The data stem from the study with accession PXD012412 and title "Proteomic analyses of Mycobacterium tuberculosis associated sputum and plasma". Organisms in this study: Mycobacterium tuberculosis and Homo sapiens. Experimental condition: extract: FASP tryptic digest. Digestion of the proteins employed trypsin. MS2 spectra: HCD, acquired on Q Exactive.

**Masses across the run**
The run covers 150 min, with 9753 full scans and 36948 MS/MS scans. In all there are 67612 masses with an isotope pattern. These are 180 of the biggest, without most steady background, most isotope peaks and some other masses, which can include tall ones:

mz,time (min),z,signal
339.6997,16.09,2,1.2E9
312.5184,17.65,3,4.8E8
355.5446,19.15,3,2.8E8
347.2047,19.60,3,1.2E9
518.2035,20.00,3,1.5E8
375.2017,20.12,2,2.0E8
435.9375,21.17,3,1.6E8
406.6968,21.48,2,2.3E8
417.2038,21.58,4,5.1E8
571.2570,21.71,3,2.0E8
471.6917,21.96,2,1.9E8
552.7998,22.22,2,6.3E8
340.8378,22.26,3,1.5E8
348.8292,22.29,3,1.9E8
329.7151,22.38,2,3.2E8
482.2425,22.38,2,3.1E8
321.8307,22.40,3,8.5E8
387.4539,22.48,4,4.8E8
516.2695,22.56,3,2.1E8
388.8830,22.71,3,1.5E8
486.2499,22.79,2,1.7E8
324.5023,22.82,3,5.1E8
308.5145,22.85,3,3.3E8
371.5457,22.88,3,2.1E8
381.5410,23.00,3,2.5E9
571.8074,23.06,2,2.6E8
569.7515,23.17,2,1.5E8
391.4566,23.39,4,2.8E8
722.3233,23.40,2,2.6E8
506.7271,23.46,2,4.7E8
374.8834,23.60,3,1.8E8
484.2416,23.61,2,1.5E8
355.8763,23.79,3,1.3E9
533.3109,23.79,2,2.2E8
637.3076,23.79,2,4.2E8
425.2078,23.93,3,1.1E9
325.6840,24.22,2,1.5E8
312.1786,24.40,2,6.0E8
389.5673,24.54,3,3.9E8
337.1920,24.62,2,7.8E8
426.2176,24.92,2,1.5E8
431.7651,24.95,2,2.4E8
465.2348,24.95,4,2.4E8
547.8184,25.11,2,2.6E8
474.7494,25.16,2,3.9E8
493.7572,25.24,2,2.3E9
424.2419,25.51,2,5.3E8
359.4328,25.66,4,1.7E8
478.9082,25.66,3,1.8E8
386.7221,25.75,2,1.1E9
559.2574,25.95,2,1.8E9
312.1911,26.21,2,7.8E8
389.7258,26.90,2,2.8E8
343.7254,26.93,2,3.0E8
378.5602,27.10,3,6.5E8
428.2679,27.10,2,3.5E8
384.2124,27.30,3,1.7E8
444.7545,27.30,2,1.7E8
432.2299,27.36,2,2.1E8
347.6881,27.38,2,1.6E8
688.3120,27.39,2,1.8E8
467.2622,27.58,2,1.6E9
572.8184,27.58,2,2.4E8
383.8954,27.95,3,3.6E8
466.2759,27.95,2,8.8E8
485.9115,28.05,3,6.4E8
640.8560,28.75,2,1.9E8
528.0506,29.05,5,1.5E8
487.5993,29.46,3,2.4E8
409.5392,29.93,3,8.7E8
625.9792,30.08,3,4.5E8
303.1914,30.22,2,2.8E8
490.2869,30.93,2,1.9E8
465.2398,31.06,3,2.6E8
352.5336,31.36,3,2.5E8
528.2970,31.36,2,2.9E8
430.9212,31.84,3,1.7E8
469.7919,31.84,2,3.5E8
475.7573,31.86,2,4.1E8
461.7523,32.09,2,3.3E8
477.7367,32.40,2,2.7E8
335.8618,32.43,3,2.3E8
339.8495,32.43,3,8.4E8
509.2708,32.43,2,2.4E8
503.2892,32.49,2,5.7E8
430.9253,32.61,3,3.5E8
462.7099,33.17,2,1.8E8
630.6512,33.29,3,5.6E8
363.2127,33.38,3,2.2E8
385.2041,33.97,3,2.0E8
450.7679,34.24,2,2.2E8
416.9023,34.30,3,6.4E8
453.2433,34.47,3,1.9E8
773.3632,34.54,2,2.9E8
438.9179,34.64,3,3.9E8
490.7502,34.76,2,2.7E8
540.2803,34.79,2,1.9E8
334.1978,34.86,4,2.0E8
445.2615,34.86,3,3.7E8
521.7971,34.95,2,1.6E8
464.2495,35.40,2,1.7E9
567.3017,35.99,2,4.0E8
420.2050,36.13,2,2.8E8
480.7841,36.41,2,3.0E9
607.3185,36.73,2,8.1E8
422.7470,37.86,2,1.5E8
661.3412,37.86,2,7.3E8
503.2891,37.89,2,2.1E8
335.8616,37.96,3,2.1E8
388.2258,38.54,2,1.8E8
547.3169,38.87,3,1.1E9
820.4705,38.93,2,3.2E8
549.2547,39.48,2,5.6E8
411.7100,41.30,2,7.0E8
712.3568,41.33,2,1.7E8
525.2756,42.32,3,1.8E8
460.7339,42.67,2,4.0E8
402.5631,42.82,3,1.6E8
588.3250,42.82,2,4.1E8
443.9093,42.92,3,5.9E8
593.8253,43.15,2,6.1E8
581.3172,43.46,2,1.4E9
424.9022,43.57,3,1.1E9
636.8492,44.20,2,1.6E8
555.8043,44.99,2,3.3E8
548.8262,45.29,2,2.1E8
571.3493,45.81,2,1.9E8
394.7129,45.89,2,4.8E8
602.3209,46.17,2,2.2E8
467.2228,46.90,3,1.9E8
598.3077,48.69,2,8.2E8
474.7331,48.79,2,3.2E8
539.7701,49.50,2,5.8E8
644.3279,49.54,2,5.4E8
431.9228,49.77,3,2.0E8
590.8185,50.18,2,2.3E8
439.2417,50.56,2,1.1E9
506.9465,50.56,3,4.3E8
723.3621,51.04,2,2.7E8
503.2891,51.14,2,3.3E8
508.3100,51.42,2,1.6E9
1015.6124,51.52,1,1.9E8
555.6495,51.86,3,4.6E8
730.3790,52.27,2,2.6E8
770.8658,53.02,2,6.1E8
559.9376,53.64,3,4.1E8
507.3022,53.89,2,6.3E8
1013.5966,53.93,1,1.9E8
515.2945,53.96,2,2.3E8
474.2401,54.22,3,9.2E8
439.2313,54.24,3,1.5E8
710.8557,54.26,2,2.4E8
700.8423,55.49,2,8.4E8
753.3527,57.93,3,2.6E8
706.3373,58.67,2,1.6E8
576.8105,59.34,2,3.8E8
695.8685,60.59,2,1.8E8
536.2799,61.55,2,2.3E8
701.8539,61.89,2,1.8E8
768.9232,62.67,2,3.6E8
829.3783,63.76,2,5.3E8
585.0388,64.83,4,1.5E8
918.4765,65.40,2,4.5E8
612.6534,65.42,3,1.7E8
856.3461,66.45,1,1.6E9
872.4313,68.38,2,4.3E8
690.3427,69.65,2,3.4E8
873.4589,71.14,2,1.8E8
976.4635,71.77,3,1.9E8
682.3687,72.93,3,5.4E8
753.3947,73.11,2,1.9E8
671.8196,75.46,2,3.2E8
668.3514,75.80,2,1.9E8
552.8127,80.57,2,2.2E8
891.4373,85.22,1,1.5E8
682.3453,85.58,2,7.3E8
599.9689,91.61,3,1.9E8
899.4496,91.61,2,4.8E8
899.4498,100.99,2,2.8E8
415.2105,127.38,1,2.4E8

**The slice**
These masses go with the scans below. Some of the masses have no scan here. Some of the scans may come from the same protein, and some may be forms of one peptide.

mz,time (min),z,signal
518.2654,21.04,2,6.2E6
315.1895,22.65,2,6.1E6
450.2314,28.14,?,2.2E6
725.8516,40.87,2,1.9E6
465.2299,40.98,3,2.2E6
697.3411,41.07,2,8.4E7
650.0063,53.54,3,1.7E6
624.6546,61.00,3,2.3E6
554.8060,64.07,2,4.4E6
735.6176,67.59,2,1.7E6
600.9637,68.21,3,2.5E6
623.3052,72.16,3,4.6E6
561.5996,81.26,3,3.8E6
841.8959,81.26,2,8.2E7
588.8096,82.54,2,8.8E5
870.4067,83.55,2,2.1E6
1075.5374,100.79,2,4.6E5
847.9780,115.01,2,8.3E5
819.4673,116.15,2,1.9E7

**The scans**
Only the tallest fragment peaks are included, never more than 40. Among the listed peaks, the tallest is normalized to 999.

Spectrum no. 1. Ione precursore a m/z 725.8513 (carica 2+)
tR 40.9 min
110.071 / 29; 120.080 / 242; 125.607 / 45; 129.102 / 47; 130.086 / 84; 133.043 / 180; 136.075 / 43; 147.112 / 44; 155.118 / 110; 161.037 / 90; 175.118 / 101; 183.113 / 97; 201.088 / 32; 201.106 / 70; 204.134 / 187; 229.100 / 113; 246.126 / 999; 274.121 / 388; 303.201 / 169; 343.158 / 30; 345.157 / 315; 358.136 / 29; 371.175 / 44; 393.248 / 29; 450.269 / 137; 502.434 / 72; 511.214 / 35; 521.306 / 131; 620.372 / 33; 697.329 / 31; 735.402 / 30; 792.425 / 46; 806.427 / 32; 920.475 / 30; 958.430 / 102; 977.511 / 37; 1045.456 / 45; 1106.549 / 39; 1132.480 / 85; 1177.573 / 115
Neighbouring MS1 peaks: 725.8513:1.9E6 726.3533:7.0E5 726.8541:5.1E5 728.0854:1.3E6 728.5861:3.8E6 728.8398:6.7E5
Ions assigned: no ion series assigned
Leading candidate: unknown

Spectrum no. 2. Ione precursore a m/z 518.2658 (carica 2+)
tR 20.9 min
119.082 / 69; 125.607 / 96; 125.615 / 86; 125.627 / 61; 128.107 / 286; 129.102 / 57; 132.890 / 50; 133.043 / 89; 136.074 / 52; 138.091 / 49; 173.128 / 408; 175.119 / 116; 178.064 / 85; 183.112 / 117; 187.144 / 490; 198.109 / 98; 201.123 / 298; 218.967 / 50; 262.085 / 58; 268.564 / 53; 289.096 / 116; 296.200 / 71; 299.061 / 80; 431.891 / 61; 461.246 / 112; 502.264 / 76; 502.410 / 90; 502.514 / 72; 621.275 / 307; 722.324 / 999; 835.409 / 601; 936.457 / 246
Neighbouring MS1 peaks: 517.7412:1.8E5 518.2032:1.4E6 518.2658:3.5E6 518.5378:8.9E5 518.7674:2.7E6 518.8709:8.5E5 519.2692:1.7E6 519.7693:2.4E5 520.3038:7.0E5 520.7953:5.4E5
Ions assigned: 461.246 [y4+], 621.275 [y5+ +C[+57.0215]], 722.324 [y6+ +T], 835.409 [y7+ +I], 936.457 [y8+ +T], 201.123 [b2+ +VT], 183.112 [b2-H2O+], 296.200 [b3-H2O+], 173.128 [a2+], 262.085 [internal TC[+57.0215]], 133.043 [Imm-C(cam)]
Leading candidate: VTITC[+57.0215]RASQ [98%]

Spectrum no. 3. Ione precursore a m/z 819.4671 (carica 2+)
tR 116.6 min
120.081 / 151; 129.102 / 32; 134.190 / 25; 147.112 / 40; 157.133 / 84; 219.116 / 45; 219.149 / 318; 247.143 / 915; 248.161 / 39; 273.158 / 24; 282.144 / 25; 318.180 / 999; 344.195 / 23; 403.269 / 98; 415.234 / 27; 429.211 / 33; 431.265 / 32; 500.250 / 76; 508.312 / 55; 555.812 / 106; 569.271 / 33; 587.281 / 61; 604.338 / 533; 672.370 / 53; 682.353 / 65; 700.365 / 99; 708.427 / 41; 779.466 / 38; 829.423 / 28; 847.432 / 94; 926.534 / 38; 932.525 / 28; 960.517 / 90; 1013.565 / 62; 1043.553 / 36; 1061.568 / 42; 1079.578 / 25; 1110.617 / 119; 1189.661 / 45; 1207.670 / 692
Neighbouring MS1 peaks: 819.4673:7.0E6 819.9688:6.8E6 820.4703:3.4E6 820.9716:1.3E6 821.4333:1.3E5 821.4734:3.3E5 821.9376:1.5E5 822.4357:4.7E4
Ions assigned: 147.112 [y1+ +K], 248.161 [y2+ +T], 508.312 [y4+ +FL], 708.427 [y6+ +SI], 779.466 [y7+ +A], 926.534 [y8+ +F], 1013.565 [y9+ +S], 1110.617 [y10+ +P], 555.812 [y10++], 1207.670 [y11+ +P], 604.338 [y11++], 247.143 [b2+ +VF], 318.180 [b3+ +A], 431.265 [b4+ +I], 129.102 [y1-H2O+], 1189.661 [y11-H2O+], 219.149 [a2+], 403.269 [a4+], 282.144 [internal PPS], 429.211 [internal PPSF], 500.250 [internal PPSFA], 587.281 [internal PPSFAS], 120.081 [Imm-F]
Leading candidate: VFAIPPSFASIFLTK [99%]

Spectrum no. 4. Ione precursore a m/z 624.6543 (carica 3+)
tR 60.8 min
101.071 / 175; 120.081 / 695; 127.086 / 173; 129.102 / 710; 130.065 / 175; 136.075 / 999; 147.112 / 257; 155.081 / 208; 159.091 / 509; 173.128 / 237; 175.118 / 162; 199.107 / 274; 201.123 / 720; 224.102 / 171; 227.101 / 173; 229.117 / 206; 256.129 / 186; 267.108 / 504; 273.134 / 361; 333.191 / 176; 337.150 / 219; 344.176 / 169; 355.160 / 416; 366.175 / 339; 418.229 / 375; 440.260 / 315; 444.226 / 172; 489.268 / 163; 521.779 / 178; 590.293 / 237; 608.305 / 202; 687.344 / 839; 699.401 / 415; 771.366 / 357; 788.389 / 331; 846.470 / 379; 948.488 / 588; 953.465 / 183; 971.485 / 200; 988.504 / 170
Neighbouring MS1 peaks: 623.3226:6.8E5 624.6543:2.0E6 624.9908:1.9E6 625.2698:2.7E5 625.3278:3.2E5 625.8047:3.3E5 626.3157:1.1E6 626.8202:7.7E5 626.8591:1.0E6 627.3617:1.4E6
Ions assigned: 147.112 [y1+ +K], 333.191 [y2+ +W], 590.293 [y4+ +EQ], 687.344 [y5+ +P], 344.176 [y5++], 788.389 [y6+ +T], 988.504 [y8+ +SL], 608.305 [b6+], 771.366 [b7+ +Y], 971.485 [b9+ +LS], 129.102 [y1-H2O+], 444.226 [y3-NH3+], 953.465 [b9-H2O+], 337.150 [internal PEQ-H2O], 355.160 [internal PEQ], 101.071 [Imm-Q], 136.075 [Imm-Y], 159.091 [Imm-W]
Leading candidate: KYAASSYLSLTPEQWK [99%]

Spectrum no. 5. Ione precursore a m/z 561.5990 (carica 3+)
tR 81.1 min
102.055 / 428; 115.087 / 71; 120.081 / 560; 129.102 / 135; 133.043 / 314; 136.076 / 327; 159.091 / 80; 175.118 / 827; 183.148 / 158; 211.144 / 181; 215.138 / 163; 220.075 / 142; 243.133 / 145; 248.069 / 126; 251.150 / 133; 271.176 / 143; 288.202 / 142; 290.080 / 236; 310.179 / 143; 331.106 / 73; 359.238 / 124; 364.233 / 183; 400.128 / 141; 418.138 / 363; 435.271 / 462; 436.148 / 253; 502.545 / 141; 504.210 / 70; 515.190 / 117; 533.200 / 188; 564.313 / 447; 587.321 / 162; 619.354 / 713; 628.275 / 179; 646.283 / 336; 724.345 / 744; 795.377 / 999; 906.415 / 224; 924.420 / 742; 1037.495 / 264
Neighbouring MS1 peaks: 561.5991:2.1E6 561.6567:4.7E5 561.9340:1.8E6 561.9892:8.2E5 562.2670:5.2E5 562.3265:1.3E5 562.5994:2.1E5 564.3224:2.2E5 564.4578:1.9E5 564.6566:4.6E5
Ions assigned: 175.118 [y1+ +R], 288.202 [y2+ +L], 435.271 [y3+ +F], 564.313 [y4+ +E], 724.345 [y5+ +C[+57.0215]], 795.377 [y6+ +A], 924.420 [y7+ +E], 1037.495 [y8+ +L], 248.069 [b2+ +C[+57.0215]S], 436.148 [b4+ +TS], 533.200 [b5+ +P], 646.283 [b6+ +L], 271.176 [y2-NH3+], 906.415 [y7-H2O+], 331.106 [b3-H2O+], 418.138 [b4-H2O+], 515.190 [b5-H2O+], 628.275 [b6-H2O+], 133.043 [a1+], 220.075 [a2+], 183.148 [internal PL-CO], 211.144 [internal PL], 215.138 [internal LE-CO], 243.133 [internal LE], 290.080 [internal C[+57.0215]E], 102.055 [Imm-E], 120.081 [Imm-F]
Leading candidate: C[+57.0215]STSPLLEAC[+57.0215]EFLR [99%]

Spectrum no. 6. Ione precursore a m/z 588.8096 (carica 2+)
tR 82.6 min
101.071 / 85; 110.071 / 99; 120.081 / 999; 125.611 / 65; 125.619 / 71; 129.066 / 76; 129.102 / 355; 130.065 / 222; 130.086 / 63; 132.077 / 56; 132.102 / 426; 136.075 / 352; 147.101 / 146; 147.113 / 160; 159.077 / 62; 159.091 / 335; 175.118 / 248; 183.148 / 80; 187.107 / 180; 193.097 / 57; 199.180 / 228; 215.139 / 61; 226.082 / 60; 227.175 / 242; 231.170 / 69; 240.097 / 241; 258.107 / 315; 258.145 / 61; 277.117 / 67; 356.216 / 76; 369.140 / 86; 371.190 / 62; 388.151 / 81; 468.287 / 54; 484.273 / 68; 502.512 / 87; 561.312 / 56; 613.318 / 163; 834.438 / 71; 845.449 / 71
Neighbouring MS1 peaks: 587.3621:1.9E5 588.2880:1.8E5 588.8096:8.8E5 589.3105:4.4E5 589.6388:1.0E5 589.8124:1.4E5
Ions assigned: 132.102 [y1+ +I], 231.170 [y2+ +V], 227.175 [b2+ +LL], 356.216 [b3+ +E], 484.273 [b4+ +Q], 613.318 [b5+ +E], 199.180 [a2+], 371.190 [internal LEQ], 101.071 [Imm-Q], 120.081 [Imm-F]
Leading candidate: LLEQEFADVI [99%]

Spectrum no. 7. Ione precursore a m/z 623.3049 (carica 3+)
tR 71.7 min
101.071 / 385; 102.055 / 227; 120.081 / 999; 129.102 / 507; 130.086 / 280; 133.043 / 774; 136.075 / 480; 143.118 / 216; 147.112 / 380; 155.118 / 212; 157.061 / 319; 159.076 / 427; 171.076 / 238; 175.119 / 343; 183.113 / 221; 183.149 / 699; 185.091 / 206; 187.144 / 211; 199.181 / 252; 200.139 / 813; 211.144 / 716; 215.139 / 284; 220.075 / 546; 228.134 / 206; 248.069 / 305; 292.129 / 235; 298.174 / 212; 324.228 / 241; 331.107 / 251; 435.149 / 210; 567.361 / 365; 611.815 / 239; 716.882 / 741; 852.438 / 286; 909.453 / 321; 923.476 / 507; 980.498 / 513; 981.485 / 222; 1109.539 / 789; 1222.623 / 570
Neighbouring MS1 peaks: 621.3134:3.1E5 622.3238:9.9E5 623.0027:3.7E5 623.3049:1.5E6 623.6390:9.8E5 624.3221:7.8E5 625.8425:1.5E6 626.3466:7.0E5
Relative to scan 5, the neutral mass is about 185.12 Da heavier. The peaks in common include that scan's b2+. Shifted by that mass: that scan's y7+ to 1109.539 (y8+ here), y8+ to 1222.623 (y9+ here).
Ions assigned: 147.112 [y1+ +K], 852.438 [y6+], 923.476 [y7+ +A], 1109.539 [y8+ +E[+57.0215]], 1222.623 [y9+ +L], 611.815 [y9++], 716.882 [y11++ +PL], 248.069 [b2+ +C[+57.0215]S], 129.102 [y1-H2O+], 130.086 [y1-NH3+], 200.139 [y3-NH3++], 331.107 [b3-H2O+], 133.043 [a1+], 220.075 [a2+], 183.149 [internal PL-CO], 185.091 [internal SP], 211.144 [internal PL], 298.174 [internal SPL], 324.228 [internal PLL], 102.055 [Imm-E], 120.081 [Imm-F]
Leading candidate: C[+57.0215]STSPLLE[+57.0215]AC[+57.0215]EFLRK [50%] / C[+57.0215]STSPLLEAC[+57.0215]E[+57.0215]FLRK [20%] / none of these [30%]
Too few site-determining ions to place the modification firmly.

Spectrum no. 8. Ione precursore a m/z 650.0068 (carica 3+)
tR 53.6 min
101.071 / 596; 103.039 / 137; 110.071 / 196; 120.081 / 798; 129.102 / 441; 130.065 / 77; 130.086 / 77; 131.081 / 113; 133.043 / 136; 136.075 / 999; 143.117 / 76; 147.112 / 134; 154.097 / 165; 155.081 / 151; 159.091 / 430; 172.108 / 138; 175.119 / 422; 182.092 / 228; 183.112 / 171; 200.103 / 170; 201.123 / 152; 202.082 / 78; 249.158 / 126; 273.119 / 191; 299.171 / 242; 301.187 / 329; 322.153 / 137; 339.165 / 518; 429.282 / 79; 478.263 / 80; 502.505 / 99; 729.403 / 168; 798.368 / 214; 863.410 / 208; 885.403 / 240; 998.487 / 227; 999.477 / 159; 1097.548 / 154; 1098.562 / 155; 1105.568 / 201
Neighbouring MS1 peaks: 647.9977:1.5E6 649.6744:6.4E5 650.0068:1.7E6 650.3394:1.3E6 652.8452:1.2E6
Ions assigned: 147.112 [y1+ +K], 301.187 [y3+ +PG], 429.282 [y4+ +K], 1105.568 [y9+], 129.102 [y1-H2O+], 130.086 [y1-NH3+], 101.071 [a1+], 136.075 [Imm-Y], 159.091 [Imm-W]
Leading candidate: QSINTWLAWYQQKPGK [75%] / none of these [25%]

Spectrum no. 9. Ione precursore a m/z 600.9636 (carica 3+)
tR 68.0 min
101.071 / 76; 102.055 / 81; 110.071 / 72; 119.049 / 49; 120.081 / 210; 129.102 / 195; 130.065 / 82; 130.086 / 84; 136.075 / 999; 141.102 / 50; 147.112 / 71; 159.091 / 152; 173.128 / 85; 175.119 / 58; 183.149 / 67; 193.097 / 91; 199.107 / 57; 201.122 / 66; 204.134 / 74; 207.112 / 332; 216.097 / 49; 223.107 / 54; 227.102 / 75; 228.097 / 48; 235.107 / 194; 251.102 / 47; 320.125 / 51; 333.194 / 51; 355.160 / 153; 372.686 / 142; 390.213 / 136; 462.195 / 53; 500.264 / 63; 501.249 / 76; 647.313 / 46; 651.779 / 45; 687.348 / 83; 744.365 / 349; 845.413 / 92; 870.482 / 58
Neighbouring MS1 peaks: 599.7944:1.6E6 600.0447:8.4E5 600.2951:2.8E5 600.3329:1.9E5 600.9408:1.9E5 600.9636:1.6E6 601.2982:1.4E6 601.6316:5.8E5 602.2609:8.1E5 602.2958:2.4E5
Ions assigned: no ion series assigned
Leading candidate: unidentified

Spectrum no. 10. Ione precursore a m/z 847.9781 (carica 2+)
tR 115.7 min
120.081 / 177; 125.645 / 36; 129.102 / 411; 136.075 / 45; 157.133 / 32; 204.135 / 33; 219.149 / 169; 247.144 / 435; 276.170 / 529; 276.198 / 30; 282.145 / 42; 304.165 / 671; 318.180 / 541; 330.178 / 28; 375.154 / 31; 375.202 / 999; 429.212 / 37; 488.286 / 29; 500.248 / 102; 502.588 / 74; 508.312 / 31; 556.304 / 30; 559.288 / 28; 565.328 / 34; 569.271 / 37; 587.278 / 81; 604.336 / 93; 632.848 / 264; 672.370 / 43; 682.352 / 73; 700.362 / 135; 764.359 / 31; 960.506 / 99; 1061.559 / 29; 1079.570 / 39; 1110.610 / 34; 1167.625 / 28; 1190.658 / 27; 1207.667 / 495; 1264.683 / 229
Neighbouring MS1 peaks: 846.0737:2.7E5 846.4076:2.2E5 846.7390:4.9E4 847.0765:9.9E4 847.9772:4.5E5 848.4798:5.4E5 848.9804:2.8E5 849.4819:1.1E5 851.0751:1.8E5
Ions assigned: 508.312 [y4+], 1110.610 [y10+], 1207.667 [y11+ +P], 604.336 [y11++], 304.165 [b2+ +[+57.0215]-VF], 375.202 [b3+ +A], 488.286 [b4+ +I], 129.102 [a1+], 276.170 [a2+], 282.145 [internal PPS], 429.212 [internal PPSF], 500.248 [internal PPSFA], 587.278 [internal PPSFAS], 120.081 [Imm-F]
Leading candidate: [+57.0215]-VFAIPPSFASIFLTK [35%] / none of these [65%]

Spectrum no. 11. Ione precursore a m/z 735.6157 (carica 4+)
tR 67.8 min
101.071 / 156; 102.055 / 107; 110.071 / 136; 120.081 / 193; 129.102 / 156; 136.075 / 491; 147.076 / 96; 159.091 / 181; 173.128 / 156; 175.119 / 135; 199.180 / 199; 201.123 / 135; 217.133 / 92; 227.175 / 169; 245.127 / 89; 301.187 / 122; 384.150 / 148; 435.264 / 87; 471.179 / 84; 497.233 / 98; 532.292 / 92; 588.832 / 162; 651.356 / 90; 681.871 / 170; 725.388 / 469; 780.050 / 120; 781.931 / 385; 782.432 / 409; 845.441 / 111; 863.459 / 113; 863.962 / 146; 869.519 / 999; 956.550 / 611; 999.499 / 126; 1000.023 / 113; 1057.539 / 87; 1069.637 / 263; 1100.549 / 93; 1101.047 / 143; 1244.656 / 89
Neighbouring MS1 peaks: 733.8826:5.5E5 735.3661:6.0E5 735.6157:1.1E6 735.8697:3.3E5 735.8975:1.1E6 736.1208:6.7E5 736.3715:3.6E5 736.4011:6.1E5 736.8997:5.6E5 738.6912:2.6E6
Ions assigned: 175.119 [y1+ +R], 651.356 [y6+], 532.292 [y9++ +QQR], 588.832 [y10++ +L], 681.871 [y11++ +W], 725.388 [y12++ +S], 781.931 [y13++ +L], 863.459 [y14++ +Y], 1101.047 [y19++], 780.050 [y20+++ +H], 147.076 [a2+], 101.071 [Imm-Q], 110.071 [Imm-H], 136.075 [Imm-Y], 159.091 [Imm-W], 782.432 [y13++ M+1], 863.962 [y14++ M+1]
Leading candidate: SSQSLVHSDGN[+0.9840]TYLSWLQQRPGQPPR [65%] / SSQSLVHSDGNTYLSWLQQRPGQPPR isolated at M+1 [15%] / none of these [20%]
A deamidated peptide is hard to tell from a heavier isotope of the unmodified one.

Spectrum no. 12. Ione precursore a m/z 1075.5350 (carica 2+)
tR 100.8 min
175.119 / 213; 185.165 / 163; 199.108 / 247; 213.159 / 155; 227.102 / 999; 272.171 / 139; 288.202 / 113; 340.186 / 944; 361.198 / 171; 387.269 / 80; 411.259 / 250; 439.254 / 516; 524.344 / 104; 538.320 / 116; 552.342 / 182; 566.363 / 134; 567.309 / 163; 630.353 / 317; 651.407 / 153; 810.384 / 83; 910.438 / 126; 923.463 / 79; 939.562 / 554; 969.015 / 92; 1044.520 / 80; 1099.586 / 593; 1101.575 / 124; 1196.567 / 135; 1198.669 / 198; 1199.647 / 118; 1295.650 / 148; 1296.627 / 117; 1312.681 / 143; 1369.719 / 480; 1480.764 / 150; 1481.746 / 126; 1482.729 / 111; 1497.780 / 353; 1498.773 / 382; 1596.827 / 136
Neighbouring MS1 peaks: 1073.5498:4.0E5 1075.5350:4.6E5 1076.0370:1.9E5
Ions assigned: 175.119 [y1+ +R], 361.198 [y2+ +W], 1497.780 [b13+], 1498.773 [b13+ M+1]
Leading candidate: INC[+57.0215]QGKTYLFKGSQYWR isolated at M+1 [50%] / none of these [50%]

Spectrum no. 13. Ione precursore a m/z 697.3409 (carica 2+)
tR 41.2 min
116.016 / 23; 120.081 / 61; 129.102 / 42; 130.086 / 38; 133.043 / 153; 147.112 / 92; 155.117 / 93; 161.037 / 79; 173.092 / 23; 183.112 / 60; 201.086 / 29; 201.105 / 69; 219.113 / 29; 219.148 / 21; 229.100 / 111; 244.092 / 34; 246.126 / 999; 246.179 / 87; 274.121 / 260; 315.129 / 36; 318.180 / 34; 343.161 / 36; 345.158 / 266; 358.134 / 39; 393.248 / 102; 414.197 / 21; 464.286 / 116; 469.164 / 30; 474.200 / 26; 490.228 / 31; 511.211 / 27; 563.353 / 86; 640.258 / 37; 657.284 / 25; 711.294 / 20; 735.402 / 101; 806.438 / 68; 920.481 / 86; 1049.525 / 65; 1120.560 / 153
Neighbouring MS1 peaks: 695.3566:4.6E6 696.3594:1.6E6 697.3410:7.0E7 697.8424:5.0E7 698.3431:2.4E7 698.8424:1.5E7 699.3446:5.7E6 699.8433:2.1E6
Ions assigned: 147.112 [y1+ +K], 246.179 [y2+ +V], 393.248 [y3+ +F], 464.286 [y4+ +A], 563.353 [y5+ +V], 735.402 [y7+ +GD], 806.438 [y8+ +A], 920.481 [y9+ +N], 1049.525 [y10+ +E], 1120.560 [y11+ +A], 274.121 [b2+ +C[+57.0215]L], 345.158 [b3+ +A], 474.200 [b4+ +E], 129.102 [y1-H2O+], 130.086 [y1-NH3+], 133.043 [a1+], 246.126 [a2+], 173.092 [internal AE-CO], 201.086 [internal AE], 219.113 [internal AF], 244.092 [internal EN], 315.129 [internal AEN], 318.180 [internal VAF], 343.161 [internal AGDV], 358.134 [internal NAGD], 120.081 [Imm-F]
Leading candidate: C[+57.0215]LAENAGDVAFVK [99%]

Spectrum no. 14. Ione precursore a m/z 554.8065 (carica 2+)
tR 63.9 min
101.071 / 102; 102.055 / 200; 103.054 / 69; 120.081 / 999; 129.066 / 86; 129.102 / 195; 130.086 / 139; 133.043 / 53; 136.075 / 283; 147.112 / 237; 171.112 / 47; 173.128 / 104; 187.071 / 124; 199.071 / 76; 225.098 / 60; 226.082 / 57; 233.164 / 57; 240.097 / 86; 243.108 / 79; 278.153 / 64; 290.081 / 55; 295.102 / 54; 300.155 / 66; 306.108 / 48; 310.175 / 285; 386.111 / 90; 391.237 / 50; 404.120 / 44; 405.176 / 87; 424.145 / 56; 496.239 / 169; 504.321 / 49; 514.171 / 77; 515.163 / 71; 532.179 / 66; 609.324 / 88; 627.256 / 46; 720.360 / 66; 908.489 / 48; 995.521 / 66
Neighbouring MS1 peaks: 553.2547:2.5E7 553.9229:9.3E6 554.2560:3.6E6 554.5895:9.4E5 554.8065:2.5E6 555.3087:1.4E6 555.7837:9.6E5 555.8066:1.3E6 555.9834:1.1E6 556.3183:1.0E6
Ions assigned: 147.112 [y1+ +K], 278.153 [y2+ +M], 391.237 [y3+ +L], 504.321 [y4+ +L], 908.489 [y7+ +SW[+31.9898]V], 995.521 [y8+ +S], 129.102 [y1-H2O+], 130.086 [y1-NH3+], 173.128 [a2+]
Leading candidate: LSSW[+31.9898]VLLMK [85%] / none of these [15%]

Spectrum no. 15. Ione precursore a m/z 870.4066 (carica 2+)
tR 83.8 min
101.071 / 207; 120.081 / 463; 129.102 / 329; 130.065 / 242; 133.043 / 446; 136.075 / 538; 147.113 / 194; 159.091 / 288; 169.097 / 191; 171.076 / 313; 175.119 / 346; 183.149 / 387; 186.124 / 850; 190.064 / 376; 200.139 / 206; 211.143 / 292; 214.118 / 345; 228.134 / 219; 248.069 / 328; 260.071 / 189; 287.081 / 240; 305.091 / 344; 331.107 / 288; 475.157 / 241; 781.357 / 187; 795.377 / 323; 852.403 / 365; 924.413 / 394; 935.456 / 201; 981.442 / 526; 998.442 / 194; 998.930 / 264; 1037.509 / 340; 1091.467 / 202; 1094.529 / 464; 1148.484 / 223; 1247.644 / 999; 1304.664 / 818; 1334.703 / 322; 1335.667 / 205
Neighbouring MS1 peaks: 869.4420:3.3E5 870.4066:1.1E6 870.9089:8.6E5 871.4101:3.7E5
Relative to scan 5, this peptide measures about 57.02 Da heavier. Shared peaks include that scan's b2+ and y1+. Moved by the same mass: scan 5's y5+ to 781.357, y6+ to 852.403, y7+ to 981.442, y8+ to 1094.529.
Ions assigned: 175.119 [y1+ +R], 781.357 [y5+], 852.403 [y6+ +A], 981.442 [y7+ +E], 1094.529 [y8+ +L], 1304.664 [y10+ +PL], 248.069 [b2+ +C[+57.0215]S], 331.107 [b3-H2O+], 133.043 [a1+], 120.081 [Imm-F]
Leading candidate: C[+57.0215]STSPLLEAC[+57.0215]E[+57.0215]FLR [70%] / none of these [30%]

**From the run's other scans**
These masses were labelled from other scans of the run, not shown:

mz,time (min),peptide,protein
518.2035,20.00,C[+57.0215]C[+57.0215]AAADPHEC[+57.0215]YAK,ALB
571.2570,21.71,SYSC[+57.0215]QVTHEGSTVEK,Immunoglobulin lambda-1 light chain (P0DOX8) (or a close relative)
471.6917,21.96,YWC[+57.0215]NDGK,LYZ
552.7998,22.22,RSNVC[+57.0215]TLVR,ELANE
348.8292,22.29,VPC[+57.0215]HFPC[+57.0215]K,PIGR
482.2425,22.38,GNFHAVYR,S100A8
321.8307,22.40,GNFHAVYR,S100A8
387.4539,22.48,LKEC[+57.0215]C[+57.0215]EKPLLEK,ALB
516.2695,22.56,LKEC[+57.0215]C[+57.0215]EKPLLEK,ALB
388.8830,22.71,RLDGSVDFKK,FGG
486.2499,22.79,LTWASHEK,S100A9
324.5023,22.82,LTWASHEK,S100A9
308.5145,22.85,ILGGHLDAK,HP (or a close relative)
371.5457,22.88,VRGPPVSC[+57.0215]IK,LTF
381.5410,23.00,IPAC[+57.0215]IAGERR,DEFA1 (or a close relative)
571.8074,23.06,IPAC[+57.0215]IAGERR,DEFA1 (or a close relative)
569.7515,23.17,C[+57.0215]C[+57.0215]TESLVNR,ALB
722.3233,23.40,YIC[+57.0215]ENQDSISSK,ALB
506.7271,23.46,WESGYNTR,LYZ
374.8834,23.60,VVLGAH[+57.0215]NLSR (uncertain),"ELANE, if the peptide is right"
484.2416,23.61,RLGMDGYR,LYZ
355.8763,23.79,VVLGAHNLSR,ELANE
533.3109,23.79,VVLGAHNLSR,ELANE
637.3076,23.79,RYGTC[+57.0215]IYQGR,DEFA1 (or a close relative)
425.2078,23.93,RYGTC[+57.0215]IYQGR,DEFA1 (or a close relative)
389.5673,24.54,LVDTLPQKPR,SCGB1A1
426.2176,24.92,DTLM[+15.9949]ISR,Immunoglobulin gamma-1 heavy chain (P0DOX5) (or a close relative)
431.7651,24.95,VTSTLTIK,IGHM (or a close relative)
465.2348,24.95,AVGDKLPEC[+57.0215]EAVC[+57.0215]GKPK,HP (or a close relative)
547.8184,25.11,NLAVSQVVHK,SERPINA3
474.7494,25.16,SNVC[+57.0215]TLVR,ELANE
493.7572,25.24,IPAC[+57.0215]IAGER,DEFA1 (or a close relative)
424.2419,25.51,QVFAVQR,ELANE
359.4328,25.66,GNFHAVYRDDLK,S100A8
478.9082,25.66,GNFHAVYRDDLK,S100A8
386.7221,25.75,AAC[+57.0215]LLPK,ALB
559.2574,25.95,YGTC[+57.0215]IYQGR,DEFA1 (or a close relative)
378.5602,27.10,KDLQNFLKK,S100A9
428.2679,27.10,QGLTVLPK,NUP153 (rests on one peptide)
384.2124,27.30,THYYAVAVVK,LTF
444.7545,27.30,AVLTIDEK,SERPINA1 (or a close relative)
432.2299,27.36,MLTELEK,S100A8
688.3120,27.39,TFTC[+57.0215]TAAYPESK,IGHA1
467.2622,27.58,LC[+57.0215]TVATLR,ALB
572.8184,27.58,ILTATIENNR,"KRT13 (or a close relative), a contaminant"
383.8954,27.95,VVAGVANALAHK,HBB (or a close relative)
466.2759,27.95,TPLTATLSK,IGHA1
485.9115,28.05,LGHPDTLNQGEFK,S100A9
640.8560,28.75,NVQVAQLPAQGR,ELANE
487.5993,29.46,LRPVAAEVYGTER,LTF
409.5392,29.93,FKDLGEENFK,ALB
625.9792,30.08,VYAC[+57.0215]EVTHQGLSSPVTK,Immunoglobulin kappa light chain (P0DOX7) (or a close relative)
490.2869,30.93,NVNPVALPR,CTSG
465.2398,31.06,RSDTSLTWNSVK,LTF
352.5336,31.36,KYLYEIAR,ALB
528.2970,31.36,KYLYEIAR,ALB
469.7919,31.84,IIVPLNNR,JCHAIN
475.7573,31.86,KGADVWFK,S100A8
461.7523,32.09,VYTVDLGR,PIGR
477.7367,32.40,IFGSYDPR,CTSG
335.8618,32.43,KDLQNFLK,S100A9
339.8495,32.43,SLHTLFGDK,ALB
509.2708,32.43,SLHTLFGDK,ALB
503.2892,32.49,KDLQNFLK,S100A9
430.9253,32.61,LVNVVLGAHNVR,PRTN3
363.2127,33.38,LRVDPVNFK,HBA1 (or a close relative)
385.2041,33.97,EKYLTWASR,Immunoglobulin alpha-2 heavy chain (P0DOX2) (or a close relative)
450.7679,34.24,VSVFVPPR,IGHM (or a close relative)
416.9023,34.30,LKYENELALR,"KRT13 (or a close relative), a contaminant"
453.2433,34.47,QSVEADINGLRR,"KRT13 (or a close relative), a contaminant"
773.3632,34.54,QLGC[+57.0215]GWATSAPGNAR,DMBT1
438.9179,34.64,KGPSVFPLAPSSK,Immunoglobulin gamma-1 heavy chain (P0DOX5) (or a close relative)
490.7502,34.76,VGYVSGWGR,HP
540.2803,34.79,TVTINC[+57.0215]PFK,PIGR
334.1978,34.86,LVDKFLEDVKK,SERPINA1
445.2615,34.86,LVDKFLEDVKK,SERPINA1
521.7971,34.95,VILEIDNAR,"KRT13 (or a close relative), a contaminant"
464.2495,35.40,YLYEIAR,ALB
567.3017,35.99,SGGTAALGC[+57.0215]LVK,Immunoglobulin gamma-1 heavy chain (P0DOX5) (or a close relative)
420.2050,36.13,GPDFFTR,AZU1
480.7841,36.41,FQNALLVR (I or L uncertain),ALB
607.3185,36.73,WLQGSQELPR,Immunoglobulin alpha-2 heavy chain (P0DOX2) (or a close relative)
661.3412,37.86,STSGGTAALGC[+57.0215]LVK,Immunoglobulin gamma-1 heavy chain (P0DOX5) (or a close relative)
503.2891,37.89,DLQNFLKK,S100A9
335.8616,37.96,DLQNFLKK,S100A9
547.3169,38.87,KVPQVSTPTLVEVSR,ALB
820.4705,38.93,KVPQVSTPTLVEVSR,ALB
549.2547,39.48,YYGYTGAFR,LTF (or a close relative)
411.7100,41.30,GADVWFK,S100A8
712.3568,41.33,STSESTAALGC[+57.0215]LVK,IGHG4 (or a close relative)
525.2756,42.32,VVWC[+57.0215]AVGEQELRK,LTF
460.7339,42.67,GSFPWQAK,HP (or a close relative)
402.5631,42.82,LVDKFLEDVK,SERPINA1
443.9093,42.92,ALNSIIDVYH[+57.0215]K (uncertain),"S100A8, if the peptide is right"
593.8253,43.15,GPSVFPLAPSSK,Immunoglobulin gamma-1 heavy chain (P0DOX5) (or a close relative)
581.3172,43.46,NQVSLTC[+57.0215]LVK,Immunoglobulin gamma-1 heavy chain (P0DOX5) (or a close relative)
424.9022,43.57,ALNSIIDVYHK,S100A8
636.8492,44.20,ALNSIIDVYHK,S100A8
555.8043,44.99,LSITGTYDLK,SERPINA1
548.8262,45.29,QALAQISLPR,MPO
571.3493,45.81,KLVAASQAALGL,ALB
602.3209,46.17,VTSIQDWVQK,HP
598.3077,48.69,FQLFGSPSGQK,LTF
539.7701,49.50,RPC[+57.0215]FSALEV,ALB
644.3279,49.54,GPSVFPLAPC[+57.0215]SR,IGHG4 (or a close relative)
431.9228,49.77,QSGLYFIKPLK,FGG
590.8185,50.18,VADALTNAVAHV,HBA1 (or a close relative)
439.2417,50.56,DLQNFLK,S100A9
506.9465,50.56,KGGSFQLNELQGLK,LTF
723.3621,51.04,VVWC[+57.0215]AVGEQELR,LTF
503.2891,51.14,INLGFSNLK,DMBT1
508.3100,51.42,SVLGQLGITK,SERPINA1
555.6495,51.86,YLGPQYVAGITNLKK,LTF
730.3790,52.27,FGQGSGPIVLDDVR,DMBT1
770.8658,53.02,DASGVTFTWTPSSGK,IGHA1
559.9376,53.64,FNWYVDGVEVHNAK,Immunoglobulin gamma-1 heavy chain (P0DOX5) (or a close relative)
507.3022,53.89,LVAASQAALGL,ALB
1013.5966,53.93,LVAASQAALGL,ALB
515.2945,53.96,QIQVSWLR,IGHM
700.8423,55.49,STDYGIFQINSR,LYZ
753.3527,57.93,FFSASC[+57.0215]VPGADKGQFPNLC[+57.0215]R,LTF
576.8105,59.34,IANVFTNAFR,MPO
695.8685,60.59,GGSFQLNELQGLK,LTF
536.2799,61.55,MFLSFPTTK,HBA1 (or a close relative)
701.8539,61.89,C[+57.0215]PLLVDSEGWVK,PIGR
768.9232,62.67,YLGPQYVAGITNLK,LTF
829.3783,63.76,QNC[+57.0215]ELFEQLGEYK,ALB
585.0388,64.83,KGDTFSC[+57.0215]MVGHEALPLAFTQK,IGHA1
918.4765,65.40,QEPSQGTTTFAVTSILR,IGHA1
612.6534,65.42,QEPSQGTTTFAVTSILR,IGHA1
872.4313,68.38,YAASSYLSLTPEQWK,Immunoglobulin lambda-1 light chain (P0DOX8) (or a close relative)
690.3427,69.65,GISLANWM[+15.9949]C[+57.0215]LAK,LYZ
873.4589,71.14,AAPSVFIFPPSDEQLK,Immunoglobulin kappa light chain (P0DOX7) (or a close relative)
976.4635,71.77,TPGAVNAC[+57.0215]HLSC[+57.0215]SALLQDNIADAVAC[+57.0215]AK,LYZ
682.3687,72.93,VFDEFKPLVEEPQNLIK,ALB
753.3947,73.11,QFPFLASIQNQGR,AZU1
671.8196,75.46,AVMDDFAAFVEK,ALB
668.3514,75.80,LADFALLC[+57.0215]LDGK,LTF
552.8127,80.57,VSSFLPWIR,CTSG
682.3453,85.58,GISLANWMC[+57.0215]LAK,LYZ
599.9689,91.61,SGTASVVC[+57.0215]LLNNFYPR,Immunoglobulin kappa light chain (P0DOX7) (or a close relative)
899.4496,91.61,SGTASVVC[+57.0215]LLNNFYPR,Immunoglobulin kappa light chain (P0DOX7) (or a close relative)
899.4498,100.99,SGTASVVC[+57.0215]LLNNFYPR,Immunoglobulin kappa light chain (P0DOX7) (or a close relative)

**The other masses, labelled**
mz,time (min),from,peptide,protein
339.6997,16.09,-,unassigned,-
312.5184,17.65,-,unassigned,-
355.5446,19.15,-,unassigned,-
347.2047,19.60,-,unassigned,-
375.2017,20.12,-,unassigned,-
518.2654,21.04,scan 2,VTITC[+57.0215]RASQ,Immunoglobulin kappa light chain (P0DOX7) (or a close relative)
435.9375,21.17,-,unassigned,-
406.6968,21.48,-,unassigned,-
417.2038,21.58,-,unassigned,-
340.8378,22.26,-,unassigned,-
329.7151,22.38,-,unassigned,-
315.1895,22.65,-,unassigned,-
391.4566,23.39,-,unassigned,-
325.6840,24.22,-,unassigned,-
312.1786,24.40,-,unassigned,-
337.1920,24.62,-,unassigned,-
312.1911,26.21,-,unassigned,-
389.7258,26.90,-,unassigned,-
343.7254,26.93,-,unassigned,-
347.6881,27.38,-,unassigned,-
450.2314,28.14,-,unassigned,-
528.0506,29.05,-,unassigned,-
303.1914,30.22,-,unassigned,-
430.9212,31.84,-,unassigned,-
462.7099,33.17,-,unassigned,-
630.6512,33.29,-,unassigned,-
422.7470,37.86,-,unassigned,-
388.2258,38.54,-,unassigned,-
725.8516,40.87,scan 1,unassigned,-
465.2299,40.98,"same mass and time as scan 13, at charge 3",C[+57.0215]LAENAGDVAFVK,LTF
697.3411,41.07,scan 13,C[+57.0215]LAENAGDVAFVK,LTF
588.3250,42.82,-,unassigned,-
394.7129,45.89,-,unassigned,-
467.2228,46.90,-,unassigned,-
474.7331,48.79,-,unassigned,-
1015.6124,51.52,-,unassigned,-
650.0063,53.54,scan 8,QSINTWLAWYQQKPGK (uncertain),"Immunoglobulin kappa light chain (P0DOX7), if the peptide is right"
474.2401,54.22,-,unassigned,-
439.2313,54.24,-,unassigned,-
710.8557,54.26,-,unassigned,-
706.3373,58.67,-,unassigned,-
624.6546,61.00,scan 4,KYAASSYLSLTPEQWK,Immunoglobulin lambda-1 light chain (P0DOX8) (or a close relative)
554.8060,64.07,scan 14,LSSW[+31.9898]VLLMK,SERPINA1
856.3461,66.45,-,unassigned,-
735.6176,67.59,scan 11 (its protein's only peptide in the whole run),SSQSLVHSDGN[+0.9840]TYLSWLQQRPGQPPR (uncertain),"IGKV2D-24 (or a close relative), if the peptide is right (rests on one peptide)"
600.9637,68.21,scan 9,unassigned,-
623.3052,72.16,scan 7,C[+57.0215]STSPLLE[+57.0215]AC[+57.0215]EFLRK (uncertain),"LTF, if the peptide is right"
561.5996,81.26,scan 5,C[+57.0215]STSPLLEAC[+57.0215]EFLR,LTF
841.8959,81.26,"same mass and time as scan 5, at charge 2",C[+57.0215]STSPLLEAC[+57.0215]EFLR,LTF
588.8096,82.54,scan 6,LLEQEFADVI,CRNN
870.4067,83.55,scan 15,C[+57.0215]STSPLLEAC[+57.0215]E[+57.0215]FLR (uncertain),"LTF, if the peptide is right"
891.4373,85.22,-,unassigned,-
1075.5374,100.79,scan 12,INC[+57.0215]QGKTYLFKGSQYWR isolated at M+1 (only a guess),"VTN, if the peptide is right"
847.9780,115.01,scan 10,[+57.0215]-VFAIPPSFASIFLTK (only a guess),"IGHM (or a close relative), if the peptide is right"
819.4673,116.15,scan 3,VFAIPPSFASIFLTK,IGHM (or a close relative)
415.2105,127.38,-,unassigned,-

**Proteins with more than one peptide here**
- Scans 5 and 13: 2 peptides of Lactotransferrin (LTF, P02788). These scans cover residues 553-565 and 696-709 of its 710 residues. Scans 7 and 15 may belong here too.